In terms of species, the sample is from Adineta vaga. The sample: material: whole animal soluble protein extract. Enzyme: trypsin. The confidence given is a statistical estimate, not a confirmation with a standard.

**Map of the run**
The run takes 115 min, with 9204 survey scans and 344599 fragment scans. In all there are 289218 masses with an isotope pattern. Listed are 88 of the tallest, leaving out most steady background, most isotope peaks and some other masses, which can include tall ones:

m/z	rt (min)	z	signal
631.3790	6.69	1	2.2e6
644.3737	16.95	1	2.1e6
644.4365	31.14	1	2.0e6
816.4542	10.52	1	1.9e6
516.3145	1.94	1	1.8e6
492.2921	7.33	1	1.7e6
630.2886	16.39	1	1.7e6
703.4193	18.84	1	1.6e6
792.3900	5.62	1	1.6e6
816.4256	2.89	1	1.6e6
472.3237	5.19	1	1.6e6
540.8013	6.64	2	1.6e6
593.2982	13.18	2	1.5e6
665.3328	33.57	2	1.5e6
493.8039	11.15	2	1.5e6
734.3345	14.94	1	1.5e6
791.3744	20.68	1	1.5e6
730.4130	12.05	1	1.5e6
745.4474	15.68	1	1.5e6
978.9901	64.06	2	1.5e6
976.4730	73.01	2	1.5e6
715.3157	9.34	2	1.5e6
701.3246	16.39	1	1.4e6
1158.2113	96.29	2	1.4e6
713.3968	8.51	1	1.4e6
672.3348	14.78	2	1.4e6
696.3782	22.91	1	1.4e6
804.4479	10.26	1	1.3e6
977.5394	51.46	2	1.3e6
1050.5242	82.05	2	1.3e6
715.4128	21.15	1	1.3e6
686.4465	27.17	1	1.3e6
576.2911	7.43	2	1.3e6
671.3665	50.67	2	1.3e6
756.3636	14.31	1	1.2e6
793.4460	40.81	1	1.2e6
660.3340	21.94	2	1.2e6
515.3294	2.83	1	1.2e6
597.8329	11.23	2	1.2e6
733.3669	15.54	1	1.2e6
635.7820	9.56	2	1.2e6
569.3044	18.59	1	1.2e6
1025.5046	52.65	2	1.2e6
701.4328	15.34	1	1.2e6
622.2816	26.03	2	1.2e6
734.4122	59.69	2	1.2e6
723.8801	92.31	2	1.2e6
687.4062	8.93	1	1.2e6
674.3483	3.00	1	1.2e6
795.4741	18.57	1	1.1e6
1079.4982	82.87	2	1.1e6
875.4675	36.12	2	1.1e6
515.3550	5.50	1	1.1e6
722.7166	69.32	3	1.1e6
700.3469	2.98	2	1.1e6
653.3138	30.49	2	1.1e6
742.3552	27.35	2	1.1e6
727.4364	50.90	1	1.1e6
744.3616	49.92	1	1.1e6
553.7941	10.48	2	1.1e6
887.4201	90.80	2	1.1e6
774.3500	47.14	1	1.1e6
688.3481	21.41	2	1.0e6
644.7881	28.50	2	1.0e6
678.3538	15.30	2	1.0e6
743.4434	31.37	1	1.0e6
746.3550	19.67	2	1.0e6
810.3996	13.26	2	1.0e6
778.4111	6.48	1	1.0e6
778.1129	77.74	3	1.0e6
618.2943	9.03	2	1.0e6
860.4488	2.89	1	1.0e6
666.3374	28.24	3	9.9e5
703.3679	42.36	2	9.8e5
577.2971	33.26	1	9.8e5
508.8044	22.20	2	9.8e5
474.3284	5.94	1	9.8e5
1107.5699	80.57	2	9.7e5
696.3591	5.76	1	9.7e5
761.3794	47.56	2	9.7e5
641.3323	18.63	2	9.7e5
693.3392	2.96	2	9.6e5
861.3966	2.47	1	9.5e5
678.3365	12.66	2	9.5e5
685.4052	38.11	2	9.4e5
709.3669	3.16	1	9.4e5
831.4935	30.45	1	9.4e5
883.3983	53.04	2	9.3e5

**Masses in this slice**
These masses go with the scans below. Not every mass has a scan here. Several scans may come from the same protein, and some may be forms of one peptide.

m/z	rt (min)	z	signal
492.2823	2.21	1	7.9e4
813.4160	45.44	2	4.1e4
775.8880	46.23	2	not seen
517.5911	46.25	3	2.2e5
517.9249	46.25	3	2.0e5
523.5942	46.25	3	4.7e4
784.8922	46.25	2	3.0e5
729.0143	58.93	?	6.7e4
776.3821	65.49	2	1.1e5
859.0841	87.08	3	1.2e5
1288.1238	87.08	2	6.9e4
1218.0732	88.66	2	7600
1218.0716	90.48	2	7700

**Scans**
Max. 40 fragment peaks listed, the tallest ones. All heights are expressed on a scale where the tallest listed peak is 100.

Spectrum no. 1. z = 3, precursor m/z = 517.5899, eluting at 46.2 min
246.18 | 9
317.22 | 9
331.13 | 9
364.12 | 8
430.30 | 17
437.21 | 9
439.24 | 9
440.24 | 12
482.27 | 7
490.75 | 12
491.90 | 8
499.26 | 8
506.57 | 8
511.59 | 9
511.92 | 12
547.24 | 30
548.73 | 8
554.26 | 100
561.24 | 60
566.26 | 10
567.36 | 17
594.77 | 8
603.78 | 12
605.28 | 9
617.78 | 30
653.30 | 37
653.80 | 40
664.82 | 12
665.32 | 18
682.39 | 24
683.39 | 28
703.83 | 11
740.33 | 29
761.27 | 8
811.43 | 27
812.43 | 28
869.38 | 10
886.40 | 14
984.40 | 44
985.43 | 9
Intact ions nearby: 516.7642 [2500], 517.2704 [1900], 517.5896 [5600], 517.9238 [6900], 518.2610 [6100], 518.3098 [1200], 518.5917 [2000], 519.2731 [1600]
Explained peaks: y2 +VK = 246.18 | y3 +A = 317.22 | y4 +L = 430.30 | y5 +H = 567.36 | y6 +D = 682.39 | y7 +E = 811.43 | y8(2+) +W = 499.26 | b4 = 439.24 | b5 +D = 554.26 | b6 +W = 740.33 | b7 +E = 869.38 | b8 +D = 984.40 | b9(2+) +H = 561.24 | b10(2+) +L = 617.78 | b11(2+) +A = 653.30 | y8-NH3(2+) = 490.75 | y10-NH3(2+) = 605.28 | prec-H2O(3+) = 511.59 | prec-NH3(3+) = 511.92 | internal DHLA = 437.21 | b11(2+) 13C = 653.80 | y7 13C = 812.43
Sequence: QLT[Dehydrated]NDWEDHLAVK
Confidence: about even, 50%
Also possible: QLTND[Dehydrated]WEDHLAVK [less likely, 35%]; something else [less likely, 15%]
The doubt is over which residue is modified.
From: Hsp82 (B3G3X7, Adineta vaga)

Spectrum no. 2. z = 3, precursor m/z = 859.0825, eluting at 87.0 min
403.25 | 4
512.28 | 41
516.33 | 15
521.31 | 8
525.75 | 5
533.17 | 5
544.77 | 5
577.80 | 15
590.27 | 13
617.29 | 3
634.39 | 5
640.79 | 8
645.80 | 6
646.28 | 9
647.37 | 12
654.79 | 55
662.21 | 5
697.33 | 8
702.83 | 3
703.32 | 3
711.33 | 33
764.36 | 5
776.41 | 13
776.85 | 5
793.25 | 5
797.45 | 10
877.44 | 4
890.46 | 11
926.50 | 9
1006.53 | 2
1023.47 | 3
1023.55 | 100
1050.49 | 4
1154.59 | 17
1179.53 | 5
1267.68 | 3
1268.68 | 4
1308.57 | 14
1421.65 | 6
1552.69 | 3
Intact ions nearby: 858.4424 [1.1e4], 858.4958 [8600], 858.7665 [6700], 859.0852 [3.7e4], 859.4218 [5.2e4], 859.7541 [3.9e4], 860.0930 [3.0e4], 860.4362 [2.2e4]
Explained peaks: y4 = 521.31 | y5 +L = 634.39 | y6 +Y = 797.45 | y7 +E = 926.50 | y8 +P = 1023.55 | y8(2+) = 512.28 | y9 +M = 1154.59 | y9(2+) = 577.80 | y10 +L = 1267.68 | b3 +RVF = 403.25 | b4 +I = 516.33 | b5 +M = 647.37 | b6 +E = 776.41 | b7 +N = 890.46 | b8 +C[Carbamidomethyl] = 1050.49 | b8(2+) = 525.75 | b9 +E = 1179.53 | b9(2+) = 590.27 | b10 +E = 1308.57 | b10(2+) = 654.79 | b11 +L = 1421.65 | b11(2+) = 711.33 | b12 +M = 1552.69 | b12(2+) = 776.85 | y8-NH3 = 1006.53 | b10-NH3(2+) = 646.28 | internal ENC[Carbamidomethyl]E = 533.17 | internal PEYLN = 617.29 | internal PEYLNF = 764.36 | y10 13C = 1268.68
Sequence: RVFIMENC[Carbamidomethyl]EELMPEYLNFIK
Confidence: almost certain, 99%
From: Hsp82 (B3G3X7, Adineta vaga)

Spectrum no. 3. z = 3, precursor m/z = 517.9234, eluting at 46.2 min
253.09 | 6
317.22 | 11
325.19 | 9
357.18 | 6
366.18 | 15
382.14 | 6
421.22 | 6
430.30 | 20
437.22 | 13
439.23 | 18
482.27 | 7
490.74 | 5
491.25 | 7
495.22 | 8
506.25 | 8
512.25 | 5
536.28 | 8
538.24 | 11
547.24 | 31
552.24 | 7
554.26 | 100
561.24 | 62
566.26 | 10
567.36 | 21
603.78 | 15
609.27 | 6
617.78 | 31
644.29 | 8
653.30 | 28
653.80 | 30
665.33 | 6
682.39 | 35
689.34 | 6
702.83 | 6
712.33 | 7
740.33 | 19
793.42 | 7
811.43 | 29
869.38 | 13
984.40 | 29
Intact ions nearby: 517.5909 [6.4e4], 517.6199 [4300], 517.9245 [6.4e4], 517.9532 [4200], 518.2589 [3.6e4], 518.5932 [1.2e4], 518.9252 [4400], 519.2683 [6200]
Explained peaks: y3 +AVK = 317.22 | y4 +L = 430.30 | y5 +H = 567.36 | y6 +D = 682.39 | y7 +E = 811.43 | b11(2+) = 653.80 | y7-H2O = 793.42 | y8-NH3(2+) = 490.74 | b10-H2O(2+) = 609.27 | prec-NH3(3+) = 512.25 | internal DHL = 366.18 | internal EDH = 382.14 | internal DHLA = 437.22 | internal EDHL = 495.22
Sequence: [Gln->pyro-Glu]-QLTNDWEDHLAVK
Confidence: almost certain, 99%
From: Hsp82 (B3G3X7, Adineta vaga)

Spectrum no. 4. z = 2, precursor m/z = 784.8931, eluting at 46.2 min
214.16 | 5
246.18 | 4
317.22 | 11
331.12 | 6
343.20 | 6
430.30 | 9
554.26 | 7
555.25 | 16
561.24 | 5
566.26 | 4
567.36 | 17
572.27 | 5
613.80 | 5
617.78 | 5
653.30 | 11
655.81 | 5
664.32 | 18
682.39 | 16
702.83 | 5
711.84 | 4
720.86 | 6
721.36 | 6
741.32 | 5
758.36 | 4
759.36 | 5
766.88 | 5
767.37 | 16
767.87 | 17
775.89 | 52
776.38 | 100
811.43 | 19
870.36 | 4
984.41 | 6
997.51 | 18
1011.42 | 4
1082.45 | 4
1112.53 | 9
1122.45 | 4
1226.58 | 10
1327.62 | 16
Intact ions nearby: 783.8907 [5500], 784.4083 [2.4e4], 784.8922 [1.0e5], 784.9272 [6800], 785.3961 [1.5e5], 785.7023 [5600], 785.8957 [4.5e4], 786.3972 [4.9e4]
Relative to scan 3, the neutral mass is about 17.02 Da heavier. The peaks in common include scan 3's y3, y4, y5, y6 and y7.
Explained peaks: y2 +VK = 246.18 | y3 +A = 317.22 | y4 +L = 430.30 | y5 +H = 567.36 | y6 +D = 682.39 | y7 +E = 811.43 | y8 +W = 997.51 | y9 +D = 1112.53 | y10 +N = 1226.58 | y10(2+) = 613.80 | y11 +T = 1327.62 | y11(2+) = 664.32 | y12(2+) +L = 720.86 | b3 +QLT = 343.20 | b5 +ND = 572.27 | b12(2+) = 711.84 | y11-NH3(2+) = 655.81 | b5-H2O = 554.26 | b5-NH3 = 555.25 | b6-NH3 = 741.32 | b7-NH3 = 870.36 | b8-H2O = 984.41 | b9-NH3 = 1122.45 | b9-H2O(2+) = 561.24 | b10-H2O(2+) = 617.78 | b11-H2O(2+) = 653.30 | b12-H2O(2+) = 702.83 | a2 = 214.16 | prec-H2O(2+) = 775.89 | prec-NH3(2+) = 776.38 | internal TND = 331.12 | y12(2+) 13C = 721.36
Sequence: QLTNDWEDHLAVK
Confidence: almost certain, 99%
From: Hsp82 (B3G3X7, Adineta vaga)

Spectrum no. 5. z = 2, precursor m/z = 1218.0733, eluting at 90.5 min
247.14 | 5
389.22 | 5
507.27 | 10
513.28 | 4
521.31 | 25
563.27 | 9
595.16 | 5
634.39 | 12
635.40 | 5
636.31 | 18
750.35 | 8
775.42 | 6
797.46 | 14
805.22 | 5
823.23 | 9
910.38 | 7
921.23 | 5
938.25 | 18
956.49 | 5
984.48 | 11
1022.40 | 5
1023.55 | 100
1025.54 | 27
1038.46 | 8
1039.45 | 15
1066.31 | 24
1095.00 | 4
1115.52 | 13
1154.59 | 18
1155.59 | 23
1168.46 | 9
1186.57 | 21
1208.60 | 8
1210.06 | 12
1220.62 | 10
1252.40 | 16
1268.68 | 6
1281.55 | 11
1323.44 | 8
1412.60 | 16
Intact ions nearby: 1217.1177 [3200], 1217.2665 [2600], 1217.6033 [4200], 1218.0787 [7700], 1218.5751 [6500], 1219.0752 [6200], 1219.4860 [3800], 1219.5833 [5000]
Relative to scan 2, the neutral mass is about 140.09 Da lighter. Recurring here: scan 2's y4, y5, y6, y8 and y9. Moved by the same mass: scan 2's b5 to 507.27 (b4 here), b6 to 636.31 (b5 here), b7 to 750.35 (b6 here), b8 to 910.38 (b7 here), b10 to 1168.46 (b9 here).
Explained peaks: y4 = 521.31 | y5 +L = 634.39 | y6 +Y = 797.46 | y8 +PE = 1023.55 | y9 +M = 1154.59 | y16(2+) = 1038.46 | y17(2+) +I = 1095.00 | b2 +VF = 247.14 | b4 +IM[Oxidation] = 507.27 | b5 +E = 636.31 | b6 +N = 750.35 | b7 +C[Carbamidomethyl] = 910.38 | b9 +EE = 1168.46 | b10 +L = 1281.55 | b11 +M = 1412.60 | b8-NH3 = 1022.40 | y9 13C = 1155.59
Sequence: VFIM[Oxidation]ENC[Carbamidomethyl]EELMPEYLNFIK
Confidence: almost certain, 99%
From: Hsp82 (B3G3X7, Adineta vaga)

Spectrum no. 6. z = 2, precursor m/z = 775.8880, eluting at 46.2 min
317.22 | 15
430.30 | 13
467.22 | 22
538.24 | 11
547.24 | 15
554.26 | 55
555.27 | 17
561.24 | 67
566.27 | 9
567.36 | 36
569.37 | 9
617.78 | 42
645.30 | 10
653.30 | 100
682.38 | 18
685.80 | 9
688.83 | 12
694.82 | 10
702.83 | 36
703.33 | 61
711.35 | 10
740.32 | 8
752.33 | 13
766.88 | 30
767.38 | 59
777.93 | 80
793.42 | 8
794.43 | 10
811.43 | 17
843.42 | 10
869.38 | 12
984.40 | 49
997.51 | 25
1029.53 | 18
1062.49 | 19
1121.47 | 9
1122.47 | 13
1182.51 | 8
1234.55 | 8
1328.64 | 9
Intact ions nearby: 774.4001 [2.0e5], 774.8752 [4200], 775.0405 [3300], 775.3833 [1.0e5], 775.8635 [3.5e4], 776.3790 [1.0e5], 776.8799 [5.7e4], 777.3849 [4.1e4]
Against scan 4, the neutral mass is about 18.01 Da lighter. Recurring here: that scan's y3, y4, y5, y6, y7 and y8. Shifted by that mass, divided by the ion's charge: that scan's b5 to 554.26, b12(2+) to 702.83.
Explained peaks: y3 +AVK = 317.22 | y4 +L = 430.30 | y5 +H = 567.36 | y6 +D = 682.38 | y7 +E = 811.43 | y8 +W = 997.51 | b5 = 554.26 | b7 +WE = 869.38 | b8 +D = 984.40 | b9 +H = 1121.47 | b9(2+) = 561.24 | b10 +L = 1234.55 | b10(2+) = 617.78 | b11(2+) +A = 653.30 | b12(2+) +V = 702.83 | y7-H2O = 793.42 | prec-H2O(2+) = 766.88 | prec-NH3(2+) = 767.38 | b12(2+) 13C = 703.33
Sequence: QLT[Dehydrated]NDWEDHLAVK
Confidence: about even, 60%
Also possible: QLTND[Dehydrated]WEDHLAVK [less likely, 30%]; something else [less likely, 10%]
The doubt is over which residue is modified.
From: Hsp82 (B3G3X7, Adineta vaga)

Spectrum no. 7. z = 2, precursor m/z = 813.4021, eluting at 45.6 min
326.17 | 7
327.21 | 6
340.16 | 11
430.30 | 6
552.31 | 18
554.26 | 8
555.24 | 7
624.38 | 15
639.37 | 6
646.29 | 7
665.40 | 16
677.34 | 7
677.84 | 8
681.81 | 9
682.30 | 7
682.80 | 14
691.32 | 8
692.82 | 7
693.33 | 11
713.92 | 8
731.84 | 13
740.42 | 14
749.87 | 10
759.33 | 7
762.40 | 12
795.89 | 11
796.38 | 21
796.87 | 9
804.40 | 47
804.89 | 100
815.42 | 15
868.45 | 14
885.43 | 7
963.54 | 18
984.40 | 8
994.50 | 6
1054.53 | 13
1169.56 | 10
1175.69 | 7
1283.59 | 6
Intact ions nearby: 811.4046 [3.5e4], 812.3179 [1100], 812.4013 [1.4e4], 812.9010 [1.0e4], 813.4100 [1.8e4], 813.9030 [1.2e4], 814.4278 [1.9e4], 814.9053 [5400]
Compared with scan 4, this peptide measures about 57.02 Da heavier. Recurring here: scan 4's y4. Shifted by that mass: scan 4's y5 to 624.38, y7 to 868.45, y8 to 1054.53, y9 to 1169.56, y10 to 1283.59.
Explained peaks: y4 = 430.30 | y5 +H[Carbamidomethyl] = 624.38 | y7 +ED = 868.45 | y8 +W = 1054.53 | y9 +D = 1169.56 | y10 +N = 1283.59 | y11(2+) +T = 692.82 | b3-NH3 = 326.17 | b5-H2O = 554.26 | b5-NH3 = 555.24 | b8-H2O = 984.40 | b10-H2O(2+) = 646.29 | b11-H2O(2+) = 681.81 | b11-NH3(2+) = 682.30 | b12-NH3(2+) = 731.84 | prec-H2O(2+) = 804.40 | prec-NH3(2+) = 804.89
Sequence: QLTNDWEDH[Carbamidomethyl]LAVK
Confidence: more likely than not, 70%
Also possible: something else [less likely, 30%]
From: Hsp82 (B3G3X7, Adineta vaga), if the peptide is right

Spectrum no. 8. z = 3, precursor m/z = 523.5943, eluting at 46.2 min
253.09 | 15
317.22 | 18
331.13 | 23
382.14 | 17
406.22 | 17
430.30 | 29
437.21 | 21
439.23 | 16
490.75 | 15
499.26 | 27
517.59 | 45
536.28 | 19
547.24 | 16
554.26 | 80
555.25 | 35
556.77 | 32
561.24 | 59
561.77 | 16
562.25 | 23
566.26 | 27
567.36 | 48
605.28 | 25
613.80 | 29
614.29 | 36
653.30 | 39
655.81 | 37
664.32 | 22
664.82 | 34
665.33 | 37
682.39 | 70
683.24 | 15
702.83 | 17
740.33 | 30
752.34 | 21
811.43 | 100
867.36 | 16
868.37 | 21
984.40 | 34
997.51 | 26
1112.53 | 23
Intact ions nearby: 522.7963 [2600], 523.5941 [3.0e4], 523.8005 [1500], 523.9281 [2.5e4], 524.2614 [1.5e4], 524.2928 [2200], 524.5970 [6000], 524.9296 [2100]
Same neutral mass as scan 4, in a different charge state and at about the same time. The peaks in common include scan 4's y4, y5, y6, y7, y8, y9, y10(2+) and y11(2+).
Explained peaks: y3 +AVK = 317.22 | y4 +L = 430.30 | y5 +H = 567.36 | y6 +D = 682.39 | y7 +E = 811.43 | y7(2+) = 406.22 | y8 +W = 997.51 | y8(2+) = 499.26 | y9 +D = 1112.53 | y9(2+) = 556.77 | y10(2+) +N = 613.80 | y11(2+) +T = 664.32 | y8-NH3(2+) = 490.75 | y10-NH3(2+) = 605.28 | y11-NH3(2+) = 655.81 | b4-H2O = 439.23 | b5-H2O = 554.26 | b5-NH3 = 555.25 | b6-H2O = 740.33 | b8-H2O = 984.40 | b9-H2O(2+) = 561.24 | b11-H2O(2+) = 653.30 | b12-H2O(2+) = 702.83 | prec-H2O(3+) = 517.59 | internal TND = 331.13 | internal EDH = 382.14 | internal DHLA = 437.21 | y10(2+) 13C = 614.29 | y11(2+) 13C = 664.82 | y11(2+) 13C2 = 665.33
Sequence: QLTNDWEDHLAVK
Confidence: almost certain, 99%
From: Hsp82 (B3G3X7, Adineta vaga)

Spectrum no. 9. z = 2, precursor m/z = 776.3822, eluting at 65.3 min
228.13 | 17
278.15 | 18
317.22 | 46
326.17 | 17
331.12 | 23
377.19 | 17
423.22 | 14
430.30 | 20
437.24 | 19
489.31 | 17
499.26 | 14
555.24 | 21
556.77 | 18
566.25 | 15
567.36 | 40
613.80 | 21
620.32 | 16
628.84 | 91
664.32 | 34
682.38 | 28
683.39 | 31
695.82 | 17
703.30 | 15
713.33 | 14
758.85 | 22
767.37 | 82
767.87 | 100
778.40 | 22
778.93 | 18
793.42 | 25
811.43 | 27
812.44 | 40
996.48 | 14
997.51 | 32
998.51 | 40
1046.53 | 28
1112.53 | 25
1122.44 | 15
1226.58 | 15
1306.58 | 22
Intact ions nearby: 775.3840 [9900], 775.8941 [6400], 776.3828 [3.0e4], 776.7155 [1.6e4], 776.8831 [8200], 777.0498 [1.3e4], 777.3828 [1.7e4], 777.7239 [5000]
Same neutral mass as scan 3, at another charge, but 19 min later. Shared peaks include that scan's y3, y4, y5, y6 and y7.
Explained peaks: y3 +AVK = 317.22 | y4 +L = 430.30 | y5 +H = 567.36 | y6 +D = 682.38 | y7 +E = 811.43 | y8 +W = 997.51 | y8(2+) = 499.26 | y9 +D = 1112.53 | y9(2+) = 556.77 | y10 +N = 1226.58 | y10(2+) = 613.80 | y11(2+) +T = 664.32 | b3 +[Gln->pyro-Glu]-QLT = 326.17 | b5 +ND = 555.24 | b9 = 1122.44 | b11 +LA = 1306.58 | y7-H2O = 793.42 | prec-H2O(2+) = 767.37 | prec-NH3(2+) = 767.87 | internal TND = 331.12 | y8 13C = 998.51
Sequence: [Gln->pyro-Glu]-QLTNDWEDHLAVK
Confidence: almost certain, 99%
From: Hsp82 (B3G3X7, Adineta vaga)

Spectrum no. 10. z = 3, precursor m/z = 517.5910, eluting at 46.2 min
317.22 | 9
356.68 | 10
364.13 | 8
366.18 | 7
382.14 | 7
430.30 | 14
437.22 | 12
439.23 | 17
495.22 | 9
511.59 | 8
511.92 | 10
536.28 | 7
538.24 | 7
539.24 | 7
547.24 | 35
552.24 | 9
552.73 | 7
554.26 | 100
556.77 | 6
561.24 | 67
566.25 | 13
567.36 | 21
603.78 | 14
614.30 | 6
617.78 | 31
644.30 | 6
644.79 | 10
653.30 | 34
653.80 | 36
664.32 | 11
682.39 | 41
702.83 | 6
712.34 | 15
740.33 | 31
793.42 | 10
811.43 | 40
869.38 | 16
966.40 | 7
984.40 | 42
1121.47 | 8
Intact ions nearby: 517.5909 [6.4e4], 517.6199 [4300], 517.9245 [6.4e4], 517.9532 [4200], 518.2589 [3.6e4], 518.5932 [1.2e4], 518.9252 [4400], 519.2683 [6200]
Relative to scan 8, the neutral mass is about 18.01 Da lighter. Recurring here: scan 8's y3, y4, y5, y6, y7 and y9(2+).
Explained peaks: y3 +AVK = 317.22 | y4 +L = 430.30 | y5 +H = 567.36 | y6 +D = 682.39 | y7 +E = 811.43 | y9(2+) +DW = 556.77 | b4 = 439.23 | b5 +D = 554.26 | b7 +WE = 869.38 | b8 +D = 984.40 | b9 +H = 1121.47 | b9(2+) = 561.24 | b10(2+) +L = 617.78 | b11(2+) +A = 653.30 | b12(2+) +V = 702.83 | y7-H2O = 793.42 | b8-H2O = 966.40 | b9-H2O(2+) = 552.24 | b11-H2O(2+) = 644.30 | prec-H2O(3+) = 511.59 | prec-NH3(3+) = 511.92 | internal EDH-H2O = 364.13 | internal DHL = 366.18 | internal EDH = 382.14 | internal DHLA = 437.22 | internal EDHL = 495.22 | b11(2+) 13C = 653.80
Sequence: QLT[Dehydrated]NDWEDHLAVK
Confidence: about even, 55%
Also possible: QLTND[Dehydrated]WEDHLAVK [less likely, 10%]; something else [less likely, 35%]
The doubt is over which residue is modified.
From: Hsp82 (B3G3X7, Adineta vaga), if the peptide is right

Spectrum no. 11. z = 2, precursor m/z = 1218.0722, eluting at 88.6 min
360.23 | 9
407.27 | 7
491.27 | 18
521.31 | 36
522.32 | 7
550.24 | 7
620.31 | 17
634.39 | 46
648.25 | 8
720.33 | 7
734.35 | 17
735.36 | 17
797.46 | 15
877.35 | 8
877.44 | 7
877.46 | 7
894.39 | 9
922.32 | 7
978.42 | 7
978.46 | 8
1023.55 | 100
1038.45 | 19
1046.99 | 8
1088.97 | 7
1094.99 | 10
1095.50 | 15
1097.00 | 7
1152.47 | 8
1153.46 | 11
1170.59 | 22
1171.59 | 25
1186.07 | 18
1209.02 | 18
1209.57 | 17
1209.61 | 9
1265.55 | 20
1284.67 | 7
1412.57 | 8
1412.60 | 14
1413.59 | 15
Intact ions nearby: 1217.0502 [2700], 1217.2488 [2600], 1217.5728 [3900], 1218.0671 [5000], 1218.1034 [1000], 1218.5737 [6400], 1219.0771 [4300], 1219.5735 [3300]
The same precursor as scan 5, but 2 min earlier. A modification may sit on another residue here, which would move the fragments between the two sites. Shared peaks include that scan's b11, y4, y5, y6, y8, y16(2+) and y17(2+).
Explained peaks: y3 +FIK = 407.27 | y4 +N = 521.31 | y5 +L = 634.39 | y6 +Y = 797.46 | y8 +PE = 1023.55 | y9 +M[Oxidation] = 1170.59 | y16(2+) = 1038.45 | y17(2+) +I = 1094.99 | b3 +VFI = 360.23 | b4 +M = 491.27 | b5 +E = 620.31 | b6 +N = 734.35 | b7 +C[Carbamidomethyl] = 894.39 | b9 +EE = 1152.47 | b10 +L = 1265.55 | b11 +M[Oxidation] = 1412.60 | b7-NH3 = 877.35 | prec-CH4SO(2+) = 1186.07 | prec-NH3(2+) = 1209.57 | y17(2+) 13C = 1095.50 | y9 13C = 1171.59 | b11 13C = 1413.59
Sequence: VFIMENC[Carbamidomethyl]EELM[Oxidation]PEYLNFIK
Confidence: almost certain, 99%
From: Hsp82 (B3G3X7, Adineta vaga)

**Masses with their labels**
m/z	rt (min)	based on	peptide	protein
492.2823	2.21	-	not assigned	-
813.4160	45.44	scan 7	QLTNDWEDH[Carbamidomethyl]LAVK (uncertain)	Hsp82 (B3G3X7), if the peptide is right
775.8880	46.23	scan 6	QLT[Dehydrated]NDWEDHLAVK (site uncertain)	Hsp82 (B3G3X7)
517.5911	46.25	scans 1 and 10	QLT[Dehydrated]NDWEDHLAVK (uncertain)	Hsp82 (B3G3X7), if the peptide is right
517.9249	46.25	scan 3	[Gln->pyro-Glu]-QLTNDWEDHLAVK	Hsp82 (B3G3X7)
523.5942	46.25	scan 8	QLTNDWEDHLAVK	Hsp82 (B3G3X7)
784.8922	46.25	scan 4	QLTNDWEDHLAVK	Hsp82 (B3G3X7)
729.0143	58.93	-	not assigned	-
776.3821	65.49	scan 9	[Gln->pyro-Glu]-QLTNDWEDHLAVK	Hsp82 (B3G3X7)
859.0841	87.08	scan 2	RVFIMENC[Carbamidomethyl]EELMPEYLNFIK	Hsp82 (B3G3X7)
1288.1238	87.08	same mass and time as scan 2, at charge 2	RVFIMENC[Carbamidomethyl]EELMPEYLNFIK	Hsp82 (B3G3X7)
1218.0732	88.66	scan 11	VFIMENC[Carbamidomethyl]EELM[Oxidation]PEYLNFIK	Hsp82 (B3G3X7)
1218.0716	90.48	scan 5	VFIM[Oxidation]ENC[Carbamidomethyl]EELMPEYLNFIK	Hsp82 (B3G3X7)

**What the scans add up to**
- Scans 1, 2, 3, 4, 5, 6, 8, 9 and 11: 3 peptides of Hsp82 (B3G3X7, Adineta vaga). These scans cover residues 309-321 and 361-380 of its 734 residues. Scans 7 and 10 may belong here too.